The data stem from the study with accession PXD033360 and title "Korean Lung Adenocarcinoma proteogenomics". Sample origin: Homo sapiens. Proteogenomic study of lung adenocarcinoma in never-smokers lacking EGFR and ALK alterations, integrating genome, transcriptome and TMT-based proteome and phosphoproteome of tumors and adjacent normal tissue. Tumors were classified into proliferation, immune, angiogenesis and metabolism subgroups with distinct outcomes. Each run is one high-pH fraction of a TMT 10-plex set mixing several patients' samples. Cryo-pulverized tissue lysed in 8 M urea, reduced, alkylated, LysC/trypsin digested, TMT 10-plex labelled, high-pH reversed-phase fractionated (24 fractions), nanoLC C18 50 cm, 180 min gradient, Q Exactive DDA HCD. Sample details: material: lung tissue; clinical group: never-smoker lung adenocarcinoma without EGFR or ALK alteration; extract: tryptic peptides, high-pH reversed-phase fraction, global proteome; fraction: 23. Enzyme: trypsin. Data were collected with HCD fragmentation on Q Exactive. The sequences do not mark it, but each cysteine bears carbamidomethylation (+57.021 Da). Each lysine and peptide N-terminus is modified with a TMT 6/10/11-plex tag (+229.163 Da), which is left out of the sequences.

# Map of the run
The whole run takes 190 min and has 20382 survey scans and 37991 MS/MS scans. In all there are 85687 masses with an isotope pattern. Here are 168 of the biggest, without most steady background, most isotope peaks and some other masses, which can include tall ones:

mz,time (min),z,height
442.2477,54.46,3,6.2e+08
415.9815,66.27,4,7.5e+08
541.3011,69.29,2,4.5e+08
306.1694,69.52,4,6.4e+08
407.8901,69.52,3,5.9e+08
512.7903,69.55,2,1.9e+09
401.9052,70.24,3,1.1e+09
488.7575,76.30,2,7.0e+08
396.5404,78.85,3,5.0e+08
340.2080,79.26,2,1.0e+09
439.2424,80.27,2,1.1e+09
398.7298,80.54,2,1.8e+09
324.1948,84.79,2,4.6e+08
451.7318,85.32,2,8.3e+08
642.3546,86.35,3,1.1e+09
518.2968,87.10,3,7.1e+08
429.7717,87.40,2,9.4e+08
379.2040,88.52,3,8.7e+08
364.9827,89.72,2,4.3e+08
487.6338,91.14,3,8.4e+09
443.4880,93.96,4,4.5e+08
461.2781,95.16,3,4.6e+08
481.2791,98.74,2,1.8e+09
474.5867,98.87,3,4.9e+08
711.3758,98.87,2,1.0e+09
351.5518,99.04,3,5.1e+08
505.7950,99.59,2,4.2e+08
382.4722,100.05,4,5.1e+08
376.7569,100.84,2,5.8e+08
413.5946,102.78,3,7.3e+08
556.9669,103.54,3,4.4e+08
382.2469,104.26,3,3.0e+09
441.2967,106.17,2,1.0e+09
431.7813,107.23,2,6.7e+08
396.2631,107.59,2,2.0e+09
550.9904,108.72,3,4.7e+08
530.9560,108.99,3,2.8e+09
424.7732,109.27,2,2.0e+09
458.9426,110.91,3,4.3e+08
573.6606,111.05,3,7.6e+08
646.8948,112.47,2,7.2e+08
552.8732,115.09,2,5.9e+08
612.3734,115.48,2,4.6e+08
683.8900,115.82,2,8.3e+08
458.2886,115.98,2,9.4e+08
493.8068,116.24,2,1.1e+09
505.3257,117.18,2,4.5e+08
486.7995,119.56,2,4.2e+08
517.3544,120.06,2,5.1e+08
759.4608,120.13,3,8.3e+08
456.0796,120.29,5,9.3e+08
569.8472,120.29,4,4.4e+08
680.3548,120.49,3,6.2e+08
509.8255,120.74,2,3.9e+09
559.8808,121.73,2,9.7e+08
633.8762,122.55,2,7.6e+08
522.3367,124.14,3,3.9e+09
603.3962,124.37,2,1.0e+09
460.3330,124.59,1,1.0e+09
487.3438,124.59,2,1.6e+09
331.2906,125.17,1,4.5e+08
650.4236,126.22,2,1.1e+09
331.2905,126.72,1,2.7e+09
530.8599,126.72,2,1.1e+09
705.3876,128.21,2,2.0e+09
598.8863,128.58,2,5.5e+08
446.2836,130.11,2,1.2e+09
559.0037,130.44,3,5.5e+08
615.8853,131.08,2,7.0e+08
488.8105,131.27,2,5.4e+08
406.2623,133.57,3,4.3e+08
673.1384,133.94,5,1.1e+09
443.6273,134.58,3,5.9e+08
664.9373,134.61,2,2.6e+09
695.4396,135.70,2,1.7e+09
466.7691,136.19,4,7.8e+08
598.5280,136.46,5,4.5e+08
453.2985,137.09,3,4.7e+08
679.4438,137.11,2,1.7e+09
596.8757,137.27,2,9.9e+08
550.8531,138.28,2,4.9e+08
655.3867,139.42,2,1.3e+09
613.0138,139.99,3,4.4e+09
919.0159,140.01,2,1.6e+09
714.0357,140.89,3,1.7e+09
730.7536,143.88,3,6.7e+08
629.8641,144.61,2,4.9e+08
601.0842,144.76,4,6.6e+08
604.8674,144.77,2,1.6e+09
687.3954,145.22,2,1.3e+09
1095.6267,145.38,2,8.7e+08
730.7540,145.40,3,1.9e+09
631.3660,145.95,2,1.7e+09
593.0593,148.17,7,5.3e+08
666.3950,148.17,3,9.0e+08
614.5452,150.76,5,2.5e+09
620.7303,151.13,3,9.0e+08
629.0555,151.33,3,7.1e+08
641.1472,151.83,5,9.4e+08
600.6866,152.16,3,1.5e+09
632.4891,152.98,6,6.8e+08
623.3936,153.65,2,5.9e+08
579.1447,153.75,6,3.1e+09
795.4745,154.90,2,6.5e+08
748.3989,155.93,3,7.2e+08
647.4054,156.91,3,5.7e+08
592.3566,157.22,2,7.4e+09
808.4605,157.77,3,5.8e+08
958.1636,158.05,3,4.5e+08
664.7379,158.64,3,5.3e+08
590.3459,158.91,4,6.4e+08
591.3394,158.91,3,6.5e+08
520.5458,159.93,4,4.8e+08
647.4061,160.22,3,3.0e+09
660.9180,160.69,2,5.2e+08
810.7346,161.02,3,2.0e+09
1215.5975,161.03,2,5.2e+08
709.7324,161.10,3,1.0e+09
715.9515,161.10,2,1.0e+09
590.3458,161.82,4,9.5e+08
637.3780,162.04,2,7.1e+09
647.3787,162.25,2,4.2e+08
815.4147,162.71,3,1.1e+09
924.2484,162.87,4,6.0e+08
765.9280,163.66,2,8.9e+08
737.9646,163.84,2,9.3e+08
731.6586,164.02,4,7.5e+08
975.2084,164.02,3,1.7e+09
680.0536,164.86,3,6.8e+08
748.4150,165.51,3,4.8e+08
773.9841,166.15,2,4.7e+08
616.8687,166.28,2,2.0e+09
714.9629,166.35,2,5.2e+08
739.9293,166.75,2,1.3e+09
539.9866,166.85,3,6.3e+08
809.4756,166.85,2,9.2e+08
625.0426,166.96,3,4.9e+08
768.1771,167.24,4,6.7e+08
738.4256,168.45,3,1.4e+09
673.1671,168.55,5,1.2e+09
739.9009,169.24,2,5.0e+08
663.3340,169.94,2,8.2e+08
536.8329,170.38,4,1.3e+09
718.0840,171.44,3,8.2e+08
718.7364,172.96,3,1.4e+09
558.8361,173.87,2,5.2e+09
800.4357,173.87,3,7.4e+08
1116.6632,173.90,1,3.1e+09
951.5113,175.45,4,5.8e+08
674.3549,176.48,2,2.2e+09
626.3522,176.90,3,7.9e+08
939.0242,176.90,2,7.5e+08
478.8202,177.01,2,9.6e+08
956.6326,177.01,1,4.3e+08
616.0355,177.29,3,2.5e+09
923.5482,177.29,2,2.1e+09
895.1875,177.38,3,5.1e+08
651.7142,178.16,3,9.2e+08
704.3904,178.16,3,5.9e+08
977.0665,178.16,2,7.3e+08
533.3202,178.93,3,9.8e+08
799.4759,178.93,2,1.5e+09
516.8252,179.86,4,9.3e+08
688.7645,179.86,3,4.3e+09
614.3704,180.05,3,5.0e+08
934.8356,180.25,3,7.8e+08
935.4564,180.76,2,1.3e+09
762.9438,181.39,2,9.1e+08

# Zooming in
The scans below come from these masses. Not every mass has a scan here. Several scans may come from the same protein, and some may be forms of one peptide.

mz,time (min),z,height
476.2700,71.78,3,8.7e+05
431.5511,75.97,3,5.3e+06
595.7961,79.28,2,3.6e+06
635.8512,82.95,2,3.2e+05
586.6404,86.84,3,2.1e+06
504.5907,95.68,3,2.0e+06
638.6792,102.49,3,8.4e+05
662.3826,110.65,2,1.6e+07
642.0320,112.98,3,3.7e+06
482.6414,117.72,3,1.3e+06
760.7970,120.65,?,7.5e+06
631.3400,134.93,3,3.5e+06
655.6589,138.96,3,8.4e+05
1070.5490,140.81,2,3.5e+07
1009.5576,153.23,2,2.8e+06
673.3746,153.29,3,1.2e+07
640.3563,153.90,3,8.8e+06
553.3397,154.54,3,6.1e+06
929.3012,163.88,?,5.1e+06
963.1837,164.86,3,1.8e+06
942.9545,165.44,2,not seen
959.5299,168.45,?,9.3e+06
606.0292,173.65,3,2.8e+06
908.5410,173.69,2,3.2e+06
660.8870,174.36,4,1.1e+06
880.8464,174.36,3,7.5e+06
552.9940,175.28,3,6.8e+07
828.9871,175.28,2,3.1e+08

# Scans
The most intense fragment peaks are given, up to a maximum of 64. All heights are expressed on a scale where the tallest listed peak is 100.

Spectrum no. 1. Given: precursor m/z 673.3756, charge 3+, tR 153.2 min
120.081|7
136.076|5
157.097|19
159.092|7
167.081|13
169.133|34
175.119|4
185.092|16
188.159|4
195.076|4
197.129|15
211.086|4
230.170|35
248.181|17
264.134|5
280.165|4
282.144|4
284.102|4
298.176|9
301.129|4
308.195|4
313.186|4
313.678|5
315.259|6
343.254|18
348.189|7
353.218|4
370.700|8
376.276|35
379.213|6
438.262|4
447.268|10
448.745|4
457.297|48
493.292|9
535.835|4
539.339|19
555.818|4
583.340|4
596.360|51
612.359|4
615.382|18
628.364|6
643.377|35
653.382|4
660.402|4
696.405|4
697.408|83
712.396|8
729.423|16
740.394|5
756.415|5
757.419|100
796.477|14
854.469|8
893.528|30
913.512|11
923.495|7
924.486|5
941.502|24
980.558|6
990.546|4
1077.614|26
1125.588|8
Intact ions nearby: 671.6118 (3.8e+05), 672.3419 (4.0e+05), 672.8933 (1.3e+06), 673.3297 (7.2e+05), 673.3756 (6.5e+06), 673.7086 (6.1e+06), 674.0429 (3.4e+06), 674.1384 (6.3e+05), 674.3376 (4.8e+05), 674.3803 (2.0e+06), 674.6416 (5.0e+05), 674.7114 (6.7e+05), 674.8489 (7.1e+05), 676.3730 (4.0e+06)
Peaks accounted for: y1+ = 376.276; y2+ = 539.339; y3+ = 596.360; y4+ = 697.408; y5+ = 796.477; y6+ = 893.528; y6++ = 447.268; y7+ = 980.558; y8+ = 1077.614; b1+ = 343.254; b2+ = 457.297; b3+ = 643.377; b4+ = 757.419; b5+ = 854.469; b6+ = 941.502; b8+ = 1125.588; y6-H2O++ = 438.262; b4-NH3+ = 740.394; b6-H2O+ = 923.495; b6-NH3+ = 924.486; a1+ = 315.259; a3+ = 615.382; a4+ = 729.423; a6+ = 913.512; internal-PS-CO = 157.097; internal-PS-H2O = 167.081; internal-PV-CO = 169.133; internal-PS = 185.092; internal-PV = 197.129; internal-PSP-H2O = 264.134; internal-PVT-H2O = 280.165; internal-PSP = 282.144; internal-PVT = 298.176; internal-NW = 301.129; imm. Y = 136.076; imm. W = 159.092; tag ion = 230.170
Plausible peptides:
  LNWNPSPSPVTGYK (0.99)

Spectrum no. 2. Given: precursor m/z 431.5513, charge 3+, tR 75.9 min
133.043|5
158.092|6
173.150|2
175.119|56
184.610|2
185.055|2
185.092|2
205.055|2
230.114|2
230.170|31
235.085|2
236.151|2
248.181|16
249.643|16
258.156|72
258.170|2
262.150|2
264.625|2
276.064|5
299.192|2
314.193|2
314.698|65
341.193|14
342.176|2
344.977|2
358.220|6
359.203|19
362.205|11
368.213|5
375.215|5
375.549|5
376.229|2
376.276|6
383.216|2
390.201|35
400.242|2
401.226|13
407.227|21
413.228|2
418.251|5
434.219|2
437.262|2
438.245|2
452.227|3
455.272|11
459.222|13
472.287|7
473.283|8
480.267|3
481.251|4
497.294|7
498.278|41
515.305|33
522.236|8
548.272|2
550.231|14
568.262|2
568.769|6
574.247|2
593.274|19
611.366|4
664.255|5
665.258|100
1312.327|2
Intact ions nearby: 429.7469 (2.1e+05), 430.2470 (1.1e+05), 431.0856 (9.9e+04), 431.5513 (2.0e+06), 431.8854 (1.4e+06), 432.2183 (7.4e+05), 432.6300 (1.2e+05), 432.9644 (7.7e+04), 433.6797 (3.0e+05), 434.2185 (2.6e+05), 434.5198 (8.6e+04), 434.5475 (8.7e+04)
Peaks accounted for: y1+ = 175.119; y3+ = 418.251; y4+ = 515.305; y4++ = 258.156; y5++ = 314.698; y7++ = 452.227; b1+ = 390.201; b2+ = 550.231; b3+ = 665.258; y1-NH3+ = 158.092; y2-NH3+ = 314.193; y3-H2O+ = 400.242; y3-NH3+ = 401.226; y4-H2O+ = 497.294; y4-NH3+ = 498.278; y4-NH3++ = 249.643; y5-NH3+ = 611.366; a1+ = 362.205; a2+ = 522.236; internal-PS = 185.092; internal-CD = 276.064; internal-PSR = 341.193; imm. C(cam) = 133.043; tag ion = 230.170
Plausible peptides:
  CCDIPSRR (0.99)

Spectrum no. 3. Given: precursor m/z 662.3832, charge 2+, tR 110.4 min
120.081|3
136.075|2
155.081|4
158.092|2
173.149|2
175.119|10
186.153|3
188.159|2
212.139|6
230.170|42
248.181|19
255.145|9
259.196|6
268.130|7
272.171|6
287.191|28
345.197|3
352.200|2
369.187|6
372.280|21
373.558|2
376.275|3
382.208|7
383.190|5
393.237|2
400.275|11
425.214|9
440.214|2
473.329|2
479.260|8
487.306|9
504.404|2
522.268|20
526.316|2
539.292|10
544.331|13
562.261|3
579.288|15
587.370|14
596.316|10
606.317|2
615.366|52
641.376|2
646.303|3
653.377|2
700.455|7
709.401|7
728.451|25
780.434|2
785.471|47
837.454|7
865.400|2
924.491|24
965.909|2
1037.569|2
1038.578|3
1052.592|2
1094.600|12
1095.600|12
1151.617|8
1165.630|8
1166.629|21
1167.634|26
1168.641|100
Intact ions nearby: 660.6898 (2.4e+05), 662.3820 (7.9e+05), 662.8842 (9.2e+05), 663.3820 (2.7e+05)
Peaks accounted for: y1+ = 175.119; y2+ = 272.171; y5+ = 539.292; y6+ = 596.316; y7+ = 709.401; y8+ = 780.434; y9+ = 837.454; y10+ = 924.491; y11+ = 1037.569; b1+ = 287.191; b2+ = 400.275; b3+ = 487.306; b4+ = 544.331; b5+ = 615.366; b6+ = 728.451; b7+ = 785.471; b10+ = 1052.592; y1-NH3+ = 158.092; y2-NH3+ = 255.145; y4-NH3+ = 425.214; y5-NH3+ = 522.268; y6-NH3+ = 579.288; y8-NH3++ = 382.208; b4-H2O+ = 526.316; a1+ = 259.196; a2+ = 372.280; a5+ = 587.370; a6+ = 700.455; prec-H2O++ = 653.377; internal-GP = 155.081; internal-GPP[+15.9949] = 268.130; tag ion = 230.170
Plausible peptides:
  GISGAIGPP[+15.9949]GPR (0.75)
  another sequence or form (0.25)

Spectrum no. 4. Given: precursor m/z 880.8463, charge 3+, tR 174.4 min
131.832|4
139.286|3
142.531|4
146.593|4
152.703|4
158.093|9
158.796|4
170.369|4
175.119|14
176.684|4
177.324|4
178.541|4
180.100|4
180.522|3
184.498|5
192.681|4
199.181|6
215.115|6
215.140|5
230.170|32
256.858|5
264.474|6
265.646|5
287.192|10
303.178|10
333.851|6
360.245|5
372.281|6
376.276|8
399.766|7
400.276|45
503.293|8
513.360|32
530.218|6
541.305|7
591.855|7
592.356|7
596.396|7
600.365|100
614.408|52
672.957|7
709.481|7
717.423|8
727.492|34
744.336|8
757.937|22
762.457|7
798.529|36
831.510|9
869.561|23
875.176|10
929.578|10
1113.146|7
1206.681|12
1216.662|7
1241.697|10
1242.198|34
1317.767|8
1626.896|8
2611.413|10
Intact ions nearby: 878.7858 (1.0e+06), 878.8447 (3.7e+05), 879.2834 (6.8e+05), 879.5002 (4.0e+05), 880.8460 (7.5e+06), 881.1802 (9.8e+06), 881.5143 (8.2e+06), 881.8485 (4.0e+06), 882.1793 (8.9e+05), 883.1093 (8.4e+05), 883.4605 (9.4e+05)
Peaks accounted for: y1+ = 175.119; y3+ = 303.178; y5+ = 503.293; y7+ = 717.423; y9+ = 929.578; y11++ = 600.365; y14++ = 757.937; b1+ = 287.192; b2+ = 400.276; b3+ = 513.360; b4+ = 614.408; b5+ = 727.492; b6+ = 798.529; b7+ = 869.561; b19++ = 1113.146; y1-NH3+ = 158.093; y2-NH3+ = 215.115; y11-NH3++ = 591.855; y15-NH3+ = 1626.896; b4-H2O+ = 596.396; b5-H2O+ = 709.481; a2+ = 372.281; prec-NH3+++ = 875.176; internal-IT = 215.140; tag ion = 230.170; y11-NH3++ isotope = 592.356
Plausible peptides:
  GLITIAAQELSDNRVITLSLAGR (0.99)

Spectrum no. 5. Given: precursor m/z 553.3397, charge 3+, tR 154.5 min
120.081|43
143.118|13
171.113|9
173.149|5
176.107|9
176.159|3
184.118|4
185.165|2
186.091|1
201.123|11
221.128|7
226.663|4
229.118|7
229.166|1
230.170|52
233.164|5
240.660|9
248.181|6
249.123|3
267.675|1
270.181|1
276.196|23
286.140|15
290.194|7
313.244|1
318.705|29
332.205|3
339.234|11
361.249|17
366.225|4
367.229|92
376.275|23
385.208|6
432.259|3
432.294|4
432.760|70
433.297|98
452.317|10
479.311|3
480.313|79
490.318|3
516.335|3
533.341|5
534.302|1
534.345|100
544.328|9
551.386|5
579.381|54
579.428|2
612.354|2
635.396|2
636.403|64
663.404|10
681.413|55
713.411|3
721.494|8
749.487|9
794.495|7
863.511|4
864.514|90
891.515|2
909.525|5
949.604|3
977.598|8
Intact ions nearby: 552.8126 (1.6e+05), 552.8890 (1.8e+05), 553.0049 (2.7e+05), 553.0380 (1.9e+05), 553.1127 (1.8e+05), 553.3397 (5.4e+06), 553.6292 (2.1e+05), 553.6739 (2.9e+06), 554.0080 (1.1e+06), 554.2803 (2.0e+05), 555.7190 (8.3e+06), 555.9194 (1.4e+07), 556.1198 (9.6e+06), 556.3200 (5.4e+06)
Peaks accounted for: y1+ = 376.275; y2+ = 433.297; y3+ = 534.345; y3++ = 267.675; y4+ = 681.413; y5+ = 794.495; y6+ = 909.525; b1+ = 367.229; b1++ = 184.118; b2+ = 480.313; b2++ = 240.660; b3+ = 579.381; b3++ = 290.194; b4+ = 636.403; b4++ = 318.705; b5+ = 749.487; b6+ = 864.514; b6++ = 432.760; b7+ = 977.598; y3-H2O+ = 516.335; y4-H2O+ = 663.404; y4-H2O++ = 332.205; y6-H2O+ = 891.515; a1+ = 339.234; a2+ = 452.317; a3+ = 551.386; a5+ = 721.494; a7+ = 949.604; internal-GI-CO = 143.118; internal-GI = 171.113; internal-ID-CO = 201.123; internal-FT-CO = 221.128; internal-ID = 229.118; internal-FT = 249.123; internal-LVG = 270.181; internal-GID = 286.140; internal-VGID = 385.208; imm. F = 120.081; tag ion = 230.170
Plausible peptides:
  HLVGIDIFTGK (0.99)

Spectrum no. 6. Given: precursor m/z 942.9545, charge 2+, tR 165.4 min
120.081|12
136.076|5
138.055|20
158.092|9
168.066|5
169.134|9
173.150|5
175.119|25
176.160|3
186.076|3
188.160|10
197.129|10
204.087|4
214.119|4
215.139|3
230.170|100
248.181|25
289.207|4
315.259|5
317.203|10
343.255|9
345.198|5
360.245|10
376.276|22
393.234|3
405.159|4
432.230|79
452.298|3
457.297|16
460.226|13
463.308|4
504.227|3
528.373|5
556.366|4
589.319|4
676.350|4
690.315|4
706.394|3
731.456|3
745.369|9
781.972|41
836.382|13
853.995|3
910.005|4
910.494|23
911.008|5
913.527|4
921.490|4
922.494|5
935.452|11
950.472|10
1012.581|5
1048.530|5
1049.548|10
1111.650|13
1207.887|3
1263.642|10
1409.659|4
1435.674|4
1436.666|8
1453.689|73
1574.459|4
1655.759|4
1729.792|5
Peaks accounted for: y1+ = 175.119; y4+ = 460.226; y6+ = 690.315; y8+ = 950.472; y9+ = 1049.548; y12+ = 1453.689; b1+ = 317.203; b2+ = 432.230; b4+ = 676.350; b5+ = 836.382; b6+ = 935.452; b7+ = 1048.530; y1-NH3+ = 158.092; y12-H2O+ = 1435.674; y12-NH3+ = 1436.666; a1+ = 289.207; internal-PFC = 405.159; internal-PFCV = 504.227; imm. F = 120.081; tag ion = 230.170
Plausible peptides:
  SDPFCVLFTENNGR (0.99)

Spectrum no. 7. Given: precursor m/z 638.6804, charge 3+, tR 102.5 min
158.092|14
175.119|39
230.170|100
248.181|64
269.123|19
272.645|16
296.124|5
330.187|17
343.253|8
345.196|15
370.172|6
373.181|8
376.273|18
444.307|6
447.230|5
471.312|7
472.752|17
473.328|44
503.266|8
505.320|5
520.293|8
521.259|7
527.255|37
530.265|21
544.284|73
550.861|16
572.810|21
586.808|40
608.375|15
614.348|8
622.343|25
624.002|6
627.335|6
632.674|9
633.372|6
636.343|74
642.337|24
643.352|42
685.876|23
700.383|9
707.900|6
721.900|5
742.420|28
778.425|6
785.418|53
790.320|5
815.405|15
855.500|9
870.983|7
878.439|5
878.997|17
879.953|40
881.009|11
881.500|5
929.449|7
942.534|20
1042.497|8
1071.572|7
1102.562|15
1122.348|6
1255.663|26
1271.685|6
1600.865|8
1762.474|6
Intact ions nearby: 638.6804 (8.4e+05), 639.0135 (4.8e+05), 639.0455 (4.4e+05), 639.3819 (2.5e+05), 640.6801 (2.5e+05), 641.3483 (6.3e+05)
Peaks accounted for: y1+ = 175.119; y4+ = 447.230; y5+ = 544.284; y5++ = 272.645; y6+ = 643.352; y7+ = 742.420; y8+ = 855.500; y9+ = 942.534; y10+ = 1071.572; y12+ = 1255.663; y15++ = 785.418; b1+ = 345.196; b3+ = 503.266; b4++ = 330.187; b8++ = 530.265; b9++ = 586.808; b10+ = 1271.685; b10++ = 636.343; b11++ = 685.876; y1-NH3+ = 158.092; y3-NH3+ = 373.181; y5-NH3+ = 527.255; b4-NH3+ = 642.337; b8-NH3+ = 1042.497; b8-H2O++ = 521.259; b10-H2O++ = 627.335; prec-H2O+++ = 632.674; internal-PGN = 269.123; internal-PGNT = 370.172; tag ion = 230.170
Plausible peptides:
  DGTRPSESIVVPGNTR (0.99)

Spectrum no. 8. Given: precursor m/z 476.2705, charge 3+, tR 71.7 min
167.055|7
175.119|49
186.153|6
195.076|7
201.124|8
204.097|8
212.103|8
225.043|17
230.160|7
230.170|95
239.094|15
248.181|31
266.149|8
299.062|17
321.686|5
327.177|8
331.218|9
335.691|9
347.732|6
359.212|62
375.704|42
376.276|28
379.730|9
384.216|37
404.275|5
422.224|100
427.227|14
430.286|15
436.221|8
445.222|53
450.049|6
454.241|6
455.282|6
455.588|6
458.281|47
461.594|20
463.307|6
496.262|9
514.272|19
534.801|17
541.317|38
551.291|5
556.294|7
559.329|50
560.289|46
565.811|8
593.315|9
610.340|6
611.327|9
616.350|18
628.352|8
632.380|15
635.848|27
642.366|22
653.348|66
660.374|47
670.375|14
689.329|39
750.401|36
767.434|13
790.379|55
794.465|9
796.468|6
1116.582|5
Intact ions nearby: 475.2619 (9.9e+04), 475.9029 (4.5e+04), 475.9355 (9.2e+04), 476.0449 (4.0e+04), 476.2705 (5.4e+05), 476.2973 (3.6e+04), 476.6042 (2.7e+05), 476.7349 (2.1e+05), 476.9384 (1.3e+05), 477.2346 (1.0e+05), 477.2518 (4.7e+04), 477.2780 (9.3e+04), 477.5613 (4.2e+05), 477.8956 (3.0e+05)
Peaks accounted for: y1+ = 175.119; y2+ = 331.218; y5+ = 670.375; y5++ = 335.691; y6+ = 767.434; y6++ = 384.216; y9++ = 534.801; b1+ = 359.212; b2+ = 458.281; b3+ = 559.329; b4+ = 660.374; y4-NH3+ = 556.294; y5-NH3+ = 653.348; y5-NH3++ = 327.177; y6-NH3+ = 750.401; y6-NH3++ = 375.704; b3-H2O+ = 541.317; b4-H2O+ = 642.366; a2+ = 430.286; a4+ = 632.380; internal-VT = 201.124; internal-PN = 212.103; internal-PNQR = 496.262; internal-PPNQR = 593.315; tag ion = 230.170
Plausible peptides:
  EVTTPPNQRR (0.99)

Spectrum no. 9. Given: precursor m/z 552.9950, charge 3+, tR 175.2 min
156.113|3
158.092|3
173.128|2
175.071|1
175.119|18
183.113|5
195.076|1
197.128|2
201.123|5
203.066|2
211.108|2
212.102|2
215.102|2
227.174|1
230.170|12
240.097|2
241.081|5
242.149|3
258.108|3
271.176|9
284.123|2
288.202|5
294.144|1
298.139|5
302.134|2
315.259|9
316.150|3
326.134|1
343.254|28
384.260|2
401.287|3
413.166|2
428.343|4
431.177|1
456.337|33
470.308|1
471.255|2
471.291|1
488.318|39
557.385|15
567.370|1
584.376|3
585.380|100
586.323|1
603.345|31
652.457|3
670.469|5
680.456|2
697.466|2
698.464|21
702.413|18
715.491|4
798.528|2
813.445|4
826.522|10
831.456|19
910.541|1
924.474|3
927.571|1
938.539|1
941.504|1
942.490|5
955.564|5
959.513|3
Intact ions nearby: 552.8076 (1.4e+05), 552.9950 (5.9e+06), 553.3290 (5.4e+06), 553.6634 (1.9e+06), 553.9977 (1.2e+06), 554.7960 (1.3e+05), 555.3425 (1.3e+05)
Peaks accounted for: y1+ = 175.119; y2+ = 288.202; y3+ = 401.287; y4+ = 488.318; y5+ = 603.345; y6+ = 702.413; y7+ = 831.456; y8+ = 959.513; b1+ = 343.254; b2+ = 456.337; b3+ = 585.380; b4+ = 698.464; b5+ = 826.522; b6+ = 955.564; y1-NH3+ = 158.092; y2-NH3+ = 271.176; y3-NH3+ = 384.260; y4-H2O+ = 470.308; y4-NH3+ = 471.291; y5-NH3+ = 586.323; y7-H2O+ = 813.445; y8-H2O+ = 941.504; y8-NH3+ = 942.490; y8-H2O++ = 471.255; b3-H2O+ = 567.370; b4-H2O+ = 680.456; b6-NH3+ = 938.539; a1+ = 315.259; a2+ = 428.343; a3+ = 557.385; a4+ = 670.469; a5+ = 798.528; a6+ = 927.571; internal-SL-CO = 173.128; internal-DS-CO = 175.071; internal-SL-H2O = 183.113; internal-SL = 201.123; internal-DS = 203.066; internal-VD = 215.102; internal-LL = 227.174; internal-QE-H2O = 240.097; internal-LQ = 242.149; internal-QE = 258.108; internal-VDS-H2O = 284.123; internal-DSL-H2O = 298.139; internal-VDS = 302.134; internal-DSL = 316.150; internal-EVDS = 431.177; tag ion = 230.170
Plausible peptides:
  LLELQEVDSLLR (0.99)

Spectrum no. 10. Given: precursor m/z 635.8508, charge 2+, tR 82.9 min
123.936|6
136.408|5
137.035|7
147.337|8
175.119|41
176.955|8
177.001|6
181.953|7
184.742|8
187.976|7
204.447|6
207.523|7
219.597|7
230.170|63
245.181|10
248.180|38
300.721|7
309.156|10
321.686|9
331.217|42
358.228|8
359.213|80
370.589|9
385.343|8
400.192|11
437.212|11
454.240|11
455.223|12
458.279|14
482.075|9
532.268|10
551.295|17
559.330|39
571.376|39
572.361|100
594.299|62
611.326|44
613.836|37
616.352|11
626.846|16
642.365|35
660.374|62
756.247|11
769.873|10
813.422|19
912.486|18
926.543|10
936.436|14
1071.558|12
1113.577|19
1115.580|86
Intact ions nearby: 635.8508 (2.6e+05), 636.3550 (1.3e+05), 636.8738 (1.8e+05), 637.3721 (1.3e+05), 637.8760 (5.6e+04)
Compared with scan 8, this peptide measures about 156.10 Da lighter. Shared peaks include scan 8's b1+, b2+, b3+, b4+ and y1+. Shifted by that mass: scan 8's y6+ to 611.326 (y5+ here).
Peaks accounted for: y1+ = 175.119; y5+ = 611.326; y7+ = 813.422; y8+ = 912.486; b1+ = 359.213; b2+ = 458.279; b3+ = 559.330; b4+ = 660.374; y3-NH3+ = 400.192; y5-NH3+ = 594.299; b4-H2O+ = 642.365; a1+ = 331.217; prec-H2O++ = 626.846; internal-PPN = 309.156; internal-PPNQ = 437.212; tag ion = 230.170
Plausible peptides:
  EVTTPPNQR (0.75)
  another sequence or form (0.25)

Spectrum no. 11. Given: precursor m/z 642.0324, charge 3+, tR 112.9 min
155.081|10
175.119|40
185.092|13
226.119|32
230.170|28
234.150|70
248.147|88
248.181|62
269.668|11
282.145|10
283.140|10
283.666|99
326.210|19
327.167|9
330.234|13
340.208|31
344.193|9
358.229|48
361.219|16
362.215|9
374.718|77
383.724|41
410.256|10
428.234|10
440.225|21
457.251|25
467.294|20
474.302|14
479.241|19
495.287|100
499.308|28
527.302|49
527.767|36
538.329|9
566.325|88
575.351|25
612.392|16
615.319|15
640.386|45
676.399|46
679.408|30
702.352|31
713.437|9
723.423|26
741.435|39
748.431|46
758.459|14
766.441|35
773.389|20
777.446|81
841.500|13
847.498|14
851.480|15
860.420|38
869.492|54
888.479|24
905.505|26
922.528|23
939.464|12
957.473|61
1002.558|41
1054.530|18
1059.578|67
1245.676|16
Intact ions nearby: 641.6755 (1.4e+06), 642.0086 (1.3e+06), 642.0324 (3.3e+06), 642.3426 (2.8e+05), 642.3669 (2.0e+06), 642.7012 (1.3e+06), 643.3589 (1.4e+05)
Peaks accounted for: y1+ = 175.119; y3+ = 361.219; y4+ = 474.302; y5+ = 575.351; y6+ = 676.399; y7+ = 777.446; y8+ = 905.505; y9+ = 1002.558; y10+ = 1059.578; y12+ = 1245.676; b1+ = 358.229; b2+ = 495.287; b2++ = 248.147; b3+ = 566.325; b3++ = 283.666; b4+ = 679.408; b4++ = 340.208; b5+ = 766.441; b5++ = 383.724; b7+ = 922.528; y3-NH3+ = 344.193; y8-NH3+ = 888.479; b5-H2O+ = 748.431; b5-H2O++ = 374.718; b6-H2O+ = 847.498; a1+ = 330.234; a2+ = 467.294; a3+ = 538.329; internal-GP = 155.081; internal-PQ = 226.119; internal-GPQ = 283.140; internal-PQT = 327.167; tag ion = 230.170
Plausible peptides:
  QHALSVGPQTTTLSVR (0.99)

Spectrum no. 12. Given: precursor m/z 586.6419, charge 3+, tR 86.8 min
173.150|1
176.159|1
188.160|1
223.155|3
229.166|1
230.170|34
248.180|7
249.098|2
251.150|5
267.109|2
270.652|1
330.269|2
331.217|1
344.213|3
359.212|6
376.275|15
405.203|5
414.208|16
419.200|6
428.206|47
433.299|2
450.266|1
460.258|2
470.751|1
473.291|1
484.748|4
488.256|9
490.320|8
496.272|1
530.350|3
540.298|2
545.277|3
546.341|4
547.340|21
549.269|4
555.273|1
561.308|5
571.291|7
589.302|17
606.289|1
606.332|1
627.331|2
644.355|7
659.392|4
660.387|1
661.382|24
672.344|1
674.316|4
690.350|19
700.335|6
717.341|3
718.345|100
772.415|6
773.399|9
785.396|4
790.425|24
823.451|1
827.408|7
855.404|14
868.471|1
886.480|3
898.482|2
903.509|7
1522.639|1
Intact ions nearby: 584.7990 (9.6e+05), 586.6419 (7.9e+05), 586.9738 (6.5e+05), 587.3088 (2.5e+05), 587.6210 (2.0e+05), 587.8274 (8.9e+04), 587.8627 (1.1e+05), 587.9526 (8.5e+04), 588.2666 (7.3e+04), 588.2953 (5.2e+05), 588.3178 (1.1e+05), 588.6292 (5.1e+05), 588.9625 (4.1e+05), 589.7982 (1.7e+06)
Peaks accounted for: y1+ = 376.275; y2+ = 490.320; y3+ = 547.340; y4+ = 661.382; y5+ = 790.425; y6+ = 903.509; b1+ = 359.212; b2+ = 488.256; b3+ = 589.302; b4+ = 718.345; b5+ = 855.404; b5++ = 428.206; b6++ = 484.748; b7++ = 549.269; b8++ = 606.289; y2-NH3+ = 473.291; y4-NH3+ = 644.355; y5-H2O+ = 772.415; y5-NH3+ = 773.399; y6-NH3+ = 886.480; b3-H2O+ = 571.291; b4-H2O+ = 700.335; b5-H2O++ = 419.200; a1+ = 331.217; a2+ = 460.258; a3+ = 561.308; a4+ = 690.350; a5+ = 827.408; internal-HL-CO = 223.155; internal-EH-H2O = 249.098; internal-HL = 251.150; internal-EH = 267.109; tag ion = 230.170
Plausible peptides:
  EETEHLENGNK (0.99)

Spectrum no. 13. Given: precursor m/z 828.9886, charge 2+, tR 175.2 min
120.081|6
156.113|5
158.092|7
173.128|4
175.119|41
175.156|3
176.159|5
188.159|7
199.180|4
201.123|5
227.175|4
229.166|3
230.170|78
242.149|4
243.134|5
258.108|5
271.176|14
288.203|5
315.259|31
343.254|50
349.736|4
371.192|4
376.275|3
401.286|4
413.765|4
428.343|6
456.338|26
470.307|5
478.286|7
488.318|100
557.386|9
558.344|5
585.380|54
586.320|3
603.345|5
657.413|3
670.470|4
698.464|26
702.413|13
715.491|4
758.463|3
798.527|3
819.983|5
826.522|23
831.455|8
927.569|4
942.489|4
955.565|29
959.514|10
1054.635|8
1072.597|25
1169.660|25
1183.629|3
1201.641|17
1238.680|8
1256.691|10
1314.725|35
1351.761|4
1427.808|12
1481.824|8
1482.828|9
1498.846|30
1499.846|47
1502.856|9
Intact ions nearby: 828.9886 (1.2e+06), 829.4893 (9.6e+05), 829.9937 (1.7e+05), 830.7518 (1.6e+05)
The same neutral mass as scan 9, at another charge and at about the same time. The peaks in common include that scan's y1+, y2+, y3+, y4+, y5+, y6+, y7+ and y8+.
Peaks accounted for: y1+ = 175.119; y2+ = 288.203; y3+ = 401.286; y4+ = 488.318; y5+ = 603.345; y6+ = 702.413; y7+ = 831.455; y8+ = 959.514; y9+ = 1072.597; y10+ = 1201.641; y11+ = 1314.725; b1+ = 343.254; b2+ = 456.338; b3+ = 585.380; b4+ = 698.464; b5+ = 826.522; b6+ = 955.565; b7+ = 1054.635; b8+ = 1169.660; b9+ = 1256.691; y1-NH3+ = 158.092; y2-NH3+ = 271.176; y4-H2O+ = 470.307; y5-NH3+ = 586.320; y8-NH3+ = 942.489; y10-H2O+ = 1183.629; b9-H2O+ = 1238.680; b10-H2O+ = 1351.761; a1+ = 315.259; a2+ = 428.343; a3+ = 557.386; a4+ = 670.470; a5+ = 798.527; a6+ = 927.569; prec-H2O++ = 819.983; internal-SL-CO = 173.128; internal-LL-CO = 199.180; internal-SL = 201.123; internal-LL = 227.175; internal-LQ = 242.149; internal-LE = 243.134; internal-QE = 258.108; internal-ELQ = 371.192; tag ion = 230.170
Plausible peptides:
  LLELQEVDSLLR (0.99)

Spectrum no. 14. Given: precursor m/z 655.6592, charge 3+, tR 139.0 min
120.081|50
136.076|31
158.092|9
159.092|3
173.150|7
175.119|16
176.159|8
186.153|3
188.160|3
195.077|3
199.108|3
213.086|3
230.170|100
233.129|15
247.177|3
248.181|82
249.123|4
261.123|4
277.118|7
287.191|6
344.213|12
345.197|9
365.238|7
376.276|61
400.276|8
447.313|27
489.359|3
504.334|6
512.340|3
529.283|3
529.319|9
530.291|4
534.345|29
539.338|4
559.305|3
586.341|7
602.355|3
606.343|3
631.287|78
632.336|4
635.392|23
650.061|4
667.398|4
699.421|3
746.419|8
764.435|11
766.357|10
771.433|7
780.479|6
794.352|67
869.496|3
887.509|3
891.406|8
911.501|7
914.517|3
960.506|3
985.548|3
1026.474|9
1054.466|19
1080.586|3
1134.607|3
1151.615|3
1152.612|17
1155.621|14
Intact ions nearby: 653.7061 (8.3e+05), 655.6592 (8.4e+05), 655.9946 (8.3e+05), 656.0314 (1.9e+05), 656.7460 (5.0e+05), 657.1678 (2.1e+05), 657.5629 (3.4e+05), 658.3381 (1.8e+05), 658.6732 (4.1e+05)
Peaks accounted for: y1+ = 376.276; y2+ = 447.313; y3+ = 534.345; y4+ = 635.392; y5+ = 764.435; y6+ = 911.501; b1+ = 345.197; b4+ = 631.287; b5+ = 794.352; b6+ = 891.406; b7+ = 1054.466; y5-H2O+ = 746.419; a5+ = 766.357; a7+ = 1026.474; internal-YP-CO = 233.129; internal-FE-CO = 249.123; internal-YP = 261.123; internal-FE = 277.118; imm. F = 120.081; imm. Y = 136.076; tag ion = 230.170
Plausible peptides:
  DNGDYPYFETSAK (0.99)

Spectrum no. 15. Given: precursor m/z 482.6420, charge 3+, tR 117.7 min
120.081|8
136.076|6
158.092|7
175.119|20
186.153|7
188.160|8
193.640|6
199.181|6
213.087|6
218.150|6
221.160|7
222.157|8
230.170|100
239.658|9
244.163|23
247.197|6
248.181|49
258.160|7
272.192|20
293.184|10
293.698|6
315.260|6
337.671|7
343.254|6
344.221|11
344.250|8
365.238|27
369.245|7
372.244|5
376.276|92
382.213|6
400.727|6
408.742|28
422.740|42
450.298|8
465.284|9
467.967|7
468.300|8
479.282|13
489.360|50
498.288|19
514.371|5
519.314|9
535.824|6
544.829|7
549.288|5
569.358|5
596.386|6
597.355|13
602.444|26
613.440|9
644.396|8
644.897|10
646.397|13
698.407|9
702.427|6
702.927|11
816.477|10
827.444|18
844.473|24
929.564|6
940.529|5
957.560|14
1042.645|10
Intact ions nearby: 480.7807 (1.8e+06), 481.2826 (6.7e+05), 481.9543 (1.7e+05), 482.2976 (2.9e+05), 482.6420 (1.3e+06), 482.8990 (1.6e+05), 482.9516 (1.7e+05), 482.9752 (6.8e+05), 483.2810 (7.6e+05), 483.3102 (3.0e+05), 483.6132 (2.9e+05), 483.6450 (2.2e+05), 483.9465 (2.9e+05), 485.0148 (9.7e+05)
Peaks accounted for: y1+ = 376.276; y2+ = 489.360; y3+ = 602.444; b3++ = 293.698; b5+ = 844.473; b5++ = 422.740; b6+ = 957.560; b6++ = 479.282; b7++ = 535.824; b3-NH3+ = 569.358; b4-NH3+ = 698.407; b5-NH3+ = 827.444; b6-NH3+ = 940.529; a5+ = 816.477; a6+ = 929.564; tag ion = 230.170
Plausible peptides:
  TVREEILK (0.90)

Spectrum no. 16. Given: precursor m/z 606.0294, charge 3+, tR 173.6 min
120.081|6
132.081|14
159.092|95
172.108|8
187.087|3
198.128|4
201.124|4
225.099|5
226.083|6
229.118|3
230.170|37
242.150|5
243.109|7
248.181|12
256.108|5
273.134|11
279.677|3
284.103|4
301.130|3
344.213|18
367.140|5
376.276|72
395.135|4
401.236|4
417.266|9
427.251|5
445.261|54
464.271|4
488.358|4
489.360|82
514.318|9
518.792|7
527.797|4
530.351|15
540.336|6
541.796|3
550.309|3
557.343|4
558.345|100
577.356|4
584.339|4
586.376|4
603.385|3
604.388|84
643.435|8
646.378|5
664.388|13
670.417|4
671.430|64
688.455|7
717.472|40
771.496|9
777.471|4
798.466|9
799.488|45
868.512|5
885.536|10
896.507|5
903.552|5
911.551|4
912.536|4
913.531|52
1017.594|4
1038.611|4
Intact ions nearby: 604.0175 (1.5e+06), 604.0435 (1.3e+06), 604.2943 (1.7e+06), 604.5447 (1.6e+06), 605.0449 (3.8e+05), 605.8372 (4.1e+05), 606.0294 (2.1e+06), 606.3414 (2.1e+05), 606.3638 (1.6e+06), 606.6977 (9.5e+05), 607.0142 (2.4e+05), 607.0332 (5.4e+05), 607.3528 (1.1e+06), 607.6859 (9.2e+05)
Peaks accounted for: y1+ = 376.276; y2+ = 489.360; y3+ = 604.388; y4+ = 717.472; y5+ = 903.552; y6+ = 1017.594; b1+ = 344.213; b2+ = 445.261; b3+ = 558.345; b4+ = 671.430; b5+ = 799.488; b6+ = 913.531; y3-H2O+ = 586.376; y5-H2O+ = 885.536; b2-H2O+ = 427.251; b3-H2O+ = 540.336; b6-NH3+ = 896.507; a2+ = 417.266; a3+ = 530.351; a4+ = 643.435; a5+ = 771.496; internal-LD-CO = 201.124; internal-LD = 229.118; internal-LQ = 242.150; internal-QN = 243.109; internal-NW-CO = 273.134; internal-NW = 301.130; imm. W = 159.092; tag ion = 230.170
Plausible peptides:
  NTLLQNWLDIK (0.99)

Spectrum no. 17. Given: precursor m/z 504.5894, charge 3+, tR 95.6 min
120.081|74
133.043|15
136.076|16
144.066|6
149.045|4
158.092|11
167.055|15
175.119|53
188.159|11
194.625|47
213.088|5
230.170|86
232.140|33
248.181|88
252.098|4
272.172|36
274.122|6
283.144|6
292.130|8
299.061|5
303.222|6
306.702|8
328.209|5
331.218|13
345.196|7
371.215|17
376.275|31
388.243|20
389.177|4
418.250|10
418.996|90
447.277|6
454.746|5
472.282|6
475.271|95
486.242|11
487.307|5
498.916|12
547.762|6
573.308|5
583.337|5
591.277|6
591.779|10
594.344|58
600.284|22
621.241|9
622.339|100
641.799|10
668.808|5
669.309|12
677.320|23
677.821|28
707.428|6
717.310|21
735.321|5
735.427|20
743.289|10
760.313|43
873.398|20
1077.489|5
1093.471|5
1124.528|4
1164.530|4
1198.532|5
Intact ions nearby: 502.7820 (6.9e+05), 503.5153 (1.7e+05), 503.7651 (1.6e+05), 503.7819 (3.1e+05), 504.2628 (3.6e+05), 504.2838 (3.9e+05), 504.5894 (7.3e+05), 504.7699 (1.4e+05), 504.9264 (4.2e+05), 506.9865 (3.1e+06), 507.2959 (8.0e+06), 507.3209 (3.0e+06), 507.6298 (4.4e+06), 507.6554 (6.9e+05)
Peaks accounted for: y1+ = 175.119; y2+ = 232.140; y3+ = 388.243; y3++ = 194.625; y6++ = 389.177; y9++ = 547.762; y10++ = 591.277; b1+ = 331.218; b2+ = 418.250; b3+ = 475.271; b4+ = 622.339; b5+ = 735.427; b8+ = 1124.528; y1-NH3+ = 158.092; y3-NH3+ = 371.215; y4-NH3+ = 486.242; y5-NH3+ = 600.284; y6-NH3+ = 760.313; y7-NH3+ = 873.398; y9-NH3+ = 1077.489; y10-NH3+ = 1164.530; a1+ = 303.222; a3+ = 447.277; a4+ = 594.344; a5+ = 707.428; prec-NH3+++ = 498.916; internal-LC = 274.122; internal-SGF = 292.130; imm. F = 120.081; imm. C(cam) = 133.043; tag ion = 230.170
Plausible peptides:
  TSGFLCNDRGR (0.99)

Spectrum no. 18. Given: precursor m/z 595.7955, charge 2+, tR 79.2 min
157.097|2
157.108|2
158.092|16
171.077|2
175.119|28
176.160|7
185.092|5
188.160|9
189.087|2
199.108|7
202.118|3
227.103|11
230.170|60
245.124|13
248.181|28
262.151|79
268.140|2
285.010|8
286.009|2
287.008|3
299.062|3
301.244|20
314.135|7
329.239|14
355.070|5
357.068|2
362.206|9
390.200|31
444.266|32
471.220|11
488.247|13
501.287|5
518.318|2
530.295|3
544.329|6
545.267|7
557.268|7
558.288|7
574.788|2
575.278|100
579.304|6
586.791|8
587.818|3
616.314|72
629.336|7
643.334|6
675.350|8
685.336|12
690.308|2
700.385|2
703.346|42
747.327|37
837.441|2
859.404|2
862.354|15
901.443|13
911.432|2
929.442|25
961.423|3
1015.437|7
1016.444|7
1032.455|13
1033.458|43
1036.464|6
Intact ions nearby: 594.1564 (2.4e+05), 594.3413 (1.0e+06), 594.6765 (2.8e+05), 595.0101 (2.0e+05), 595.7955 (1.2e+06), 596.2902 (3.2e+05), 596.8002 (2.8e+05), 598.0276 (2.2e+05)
Peaks accounted for: y1+ = 175.119; y2+ = 262.151; y4+ = 488.247; y5+ = 575.278; y6+ = 690.308; y7+ = 747.327; y8+ = 862.354; b1+ = 329.239; b2+ = 444.266; b3+ = 501.287; b4+ = 616.314; b5+ = 703.346; b7+ = 929.442; y1-H2O+ = 157.108; y1-NH3+ = 158.092; y2-NH3+ = 245.124; y4-NH3+ = 471.220; y5-H2O+ = 557.268; b5-H2O+ = 685.336; b7-H2O+ = 911.432; a1+ = 301.244; a5+ = 675.350; a7+ = 901.443; prec-H2O++ = 586.791; internal-SP-CO = 157.097; internal-SP = 185.092; internal-PE-CO = 199.108; internal-PE = 227.103; internal-SPE = 314.135; tag ion = 230.170
Plausible peptides:
  VDGDSPESR (0.99)

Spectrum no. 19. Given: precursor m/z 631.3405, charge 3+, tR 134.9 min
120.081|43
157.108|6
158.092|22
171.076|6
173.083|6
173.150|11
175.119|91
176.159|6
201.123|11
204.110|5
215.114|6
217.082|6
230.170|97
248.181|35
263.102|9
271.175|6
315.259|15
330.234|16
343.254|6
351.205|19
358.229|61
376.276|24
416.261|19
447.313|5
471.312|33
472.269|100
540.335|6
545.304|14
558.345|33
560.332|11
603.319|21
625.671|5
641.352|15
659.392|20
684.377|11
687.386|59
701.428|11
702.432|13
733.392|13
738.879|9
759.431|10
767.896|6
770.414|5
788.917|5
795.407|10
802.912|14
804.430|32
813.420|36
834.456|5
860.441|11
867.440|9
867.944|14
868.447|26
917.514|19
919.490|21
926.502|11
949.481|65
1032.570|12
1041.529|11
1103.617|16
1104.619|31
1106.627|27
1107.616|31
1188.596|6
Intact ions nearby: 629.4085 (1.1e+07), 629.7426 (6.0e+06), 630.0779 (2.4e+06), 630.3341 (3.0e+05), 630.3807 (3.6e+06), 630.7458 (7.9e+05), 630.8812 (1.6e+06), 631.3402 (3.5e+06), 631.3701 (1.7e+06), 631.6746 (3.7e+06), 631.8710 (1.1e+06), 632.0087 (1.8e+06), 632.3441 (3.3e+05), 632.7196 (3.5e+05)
Peaks accounted for: y1+ = 175.119; y3+ = 416.261; y4+ = 545.304; y5++ = 351.205; y7++ = 472.269; y9++ = 603.319; y12++ = 767.896; b1+ = 358.229; b2+ = 471.312; b3+ = 558.345; b4+ = 687.386; b5+ = 834.456; b6+ = 949.481; b10++ = 738.879; b11++ = 802.912; y1-H2O+ = 157.108; y1-NH3+ = 158.092; y2-NH3+ = 271.175; y5-NH3+ = 684.377; y6-NH3+ = 813.420; y7-NH3+ = 926.502; y8-NH3+ = 1041.529; y9-NH3+ = 1188.596; b3-H2O+ = 540.335; a1+ = 330.234; a4+ = 659.392; internal-LS = 201.123; internal-SE = 217.082; internal-FD = 263.102; imm. F = 120.081; tag ion = 230.170
Plausible peptides:
  QLSEFDIEREQLR (0.99)

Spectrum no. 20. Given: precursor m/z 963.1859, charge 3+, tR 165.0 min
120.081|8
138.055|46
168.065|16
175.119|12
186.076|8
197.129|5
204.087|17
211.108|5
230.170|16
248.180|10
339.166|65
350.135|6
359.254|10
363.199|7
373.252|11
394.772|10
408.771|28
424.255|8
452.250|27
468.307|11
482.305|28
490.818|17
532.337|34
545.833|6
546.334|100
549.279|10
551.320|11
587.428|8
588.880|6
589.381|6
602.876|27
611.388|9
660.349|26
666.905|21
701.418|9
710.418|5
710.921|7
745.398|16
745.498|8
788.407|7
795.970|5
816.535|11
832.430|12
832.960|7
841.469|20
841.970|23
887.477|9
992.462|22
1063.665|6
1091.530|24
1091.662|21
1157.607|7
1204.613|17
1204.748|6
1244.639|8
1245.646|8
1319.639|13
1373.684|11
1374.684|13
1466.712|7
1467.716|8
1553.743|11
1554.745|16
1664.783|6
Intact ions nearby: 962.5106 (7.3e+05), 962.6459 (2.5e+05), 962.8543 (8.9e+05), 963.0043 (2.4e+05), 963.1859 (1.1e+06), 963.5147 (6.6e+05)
Peaks accounted for: y1+ = 175.119; y3+ = 363.199; y4+ = 549.279; y6+ = 745.398; y7+ = 832.430; y8+ = 992.462; y9+ = 1091.530; y10+ = 1204.613; y11+ = 1319.639; y12+ = 1466.712; y13+ = 1553.743; b1+ = 587.428; b3+ = 745.498; b3++ = 373.252; b4+ = 816.535; b4++ = 408.771; b5++ = 482.305; b6+ = 1091.662; b6++ = 546.334; b7+ = 1204.748; b7++ = 602.876; b8++ = 666.905; b9++ = 710.418; b11++ = 841.469; y14-NH3+ = 1664.783; b9-H2O++ = 701.418; b11-NH3++ = 832.960; a6+ = 1063.665; internal-PV = 197.129; internal-SFD = 350.135; imm. F = 120.081; tag ion = 230.170; b9++ isotope = 710.921; b11++ isotope = 841.970; y12+ isotope = 1467.716; y13+ isotope = 1554.745
Plausible peptides:
  KSAAFQIQSFDIVCSPVWTSR with an M+2 precursor (0.99)

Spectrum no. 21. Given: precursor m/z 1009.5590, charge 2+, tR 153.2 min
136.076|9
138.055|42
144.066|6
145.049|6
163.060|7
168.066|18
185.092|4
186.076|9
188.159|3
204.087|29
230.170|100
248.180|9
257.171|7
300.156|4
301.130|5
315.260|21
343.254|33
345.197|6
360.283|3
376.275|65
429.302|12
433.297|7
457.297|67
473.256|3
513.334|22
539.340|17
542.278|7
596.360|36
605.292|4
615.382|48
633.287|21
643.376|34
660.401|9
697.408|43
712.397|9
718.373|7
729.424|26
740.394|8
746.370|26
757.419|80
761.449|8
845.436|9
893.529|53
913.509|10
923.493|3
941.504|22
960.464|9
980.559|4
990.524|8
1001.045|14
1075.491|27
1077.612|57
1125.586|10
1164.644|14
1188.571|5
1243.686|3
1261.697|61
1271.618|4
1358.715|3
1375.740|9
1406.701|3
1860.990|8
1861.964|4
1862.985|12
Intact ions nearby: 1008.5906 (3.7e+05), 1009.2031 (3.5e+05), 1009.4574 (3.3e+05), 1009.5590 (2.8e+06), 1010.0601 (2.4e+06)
Same neutral mass as scan 1, at another charge and at about the same time. Shared peaks include scan 1's b8+, y1+, y2+, y3+, y4+, y6+, y7+ and y8+.
Peaks accounted for: y1+ = 376.275; y2+ = 539.340; y3+ = 596.360; y4+ = 697.408; y6+ = 893.529; y7+ = 980.559; y8+ = 1077.612; y9+ = 1164.644; y10+ = 1261.697; y11+ = 1375.740; b1+ = 343.254; b2+ = 457.297; b3+ = 643.376; b4+ = 757.419; b6+ = 941.504; b8+ = 1125.586; y10-H2O+ = 1243.686; y11-NH3+ = 1358.715; b4-NH3+ = 740.394; b6-H2O+ = 923.493; a1+ = 315.260; a2+ = 429.302; a3+ = 615.382; a4+ = 729.424; a6+ = 913.509; prec-NH3++ = 1001.045; internal-PS = 185.092; internal-NW = 301.130; imm. Y = 136.076; tag ion = 230.170
Plausible peptides:
  LNWNPSPSPVTGYK (0.99)

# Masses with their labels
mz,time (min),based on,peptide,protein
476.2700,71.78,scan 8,EVTTPPNQRR,COL12A1
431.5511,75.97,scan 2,CCDIPSRR,COL12A1
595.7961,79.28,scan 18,VDGDSPESR,ITGB4
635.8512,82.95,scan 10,EVTTPPNQR (uncertain),"COL12A1, if the peptide is right"
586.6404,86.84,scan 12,EETEHLENGNK,ERBIN
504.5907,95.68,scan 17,TSGFLCNDRGR,ITGB4
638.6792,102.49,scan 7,DGTRPSESIVVPGNTR,COL12A1
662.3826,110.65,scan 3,GISGAIGPP[+15.9949]GPR (uncertain),"COL12A1, if the peptide is right"
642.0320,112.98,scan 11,QHALSVGPQTTTLSVR,COL12A1
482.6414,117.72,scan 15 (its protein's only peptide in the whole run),TVREEILK,TCN2 (rests on one peptide)
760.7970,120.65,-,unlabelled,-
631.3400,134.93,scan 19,QLSEFDIEREQLR,CTTNBP2NL
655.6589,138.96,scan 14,DNGDYPYFETSAK,RAB9A
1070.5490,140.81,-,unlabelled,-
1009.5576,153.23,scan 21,LNWNPSPSPVTGYK,COL12A1
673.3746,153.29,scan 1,LNWNPSPSPVTGYK,COL12A1
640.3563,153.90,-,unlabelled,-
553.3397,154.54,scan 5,HLVGIDIFTGK,EIF5A (or a close relative)
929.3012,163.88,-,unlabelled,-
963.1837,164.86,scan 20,KSAAFQIQSFDIVCSPVWTSR with an M+2 precursor,COL12A1
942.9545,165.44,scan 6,SDPFCVLFTENNGR,CPNE2
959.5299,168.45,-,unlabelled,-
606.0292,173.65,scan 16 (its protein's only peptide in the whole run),NTLLQNWLDIK,PEAK1 (rests on one peptide)
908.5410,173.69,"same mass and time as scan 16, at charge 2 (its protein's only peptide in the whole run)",NTLLQNWLDIK,PEAK1 (rests on one peptide)
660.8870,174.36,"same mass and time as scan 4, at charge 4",GLITIAAQELSDNRVITLSLAGR,CPNE2
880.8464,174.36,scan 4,GLITIAAQELSDNRVITLSLAGR,CPNE2
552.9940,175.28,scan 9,LLELQEVDSLLR,ITGB4
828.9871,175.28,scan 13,LLELQEVDSLLR,ITGB4

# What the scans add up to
- Scans 1, 2, 7, 8, 11, 20 and 21: 6 peptides of Collagen alpha-1(XII) chain (COL12A1, Q99715). These scans cover residues 352-365, 377-392, 767-776, 1972-1987, 2697-2717 and 2720-2727 of its 3063 residues. Scans 3 and 10 may belong here too.
- Scans 4 and 6: 2 peptides of Copine-2 (CPNE2, Q96FN4). These scans cover residues 44-57 and 142-164 of its 548 residues.
- Scans 9, 13, 17 and 18: 3 peptides of Integrin beta-4 (ITGB4, P16144). These scans cover residues 546-556, 1061-1072 and 1692-1700 of its 1822 residues.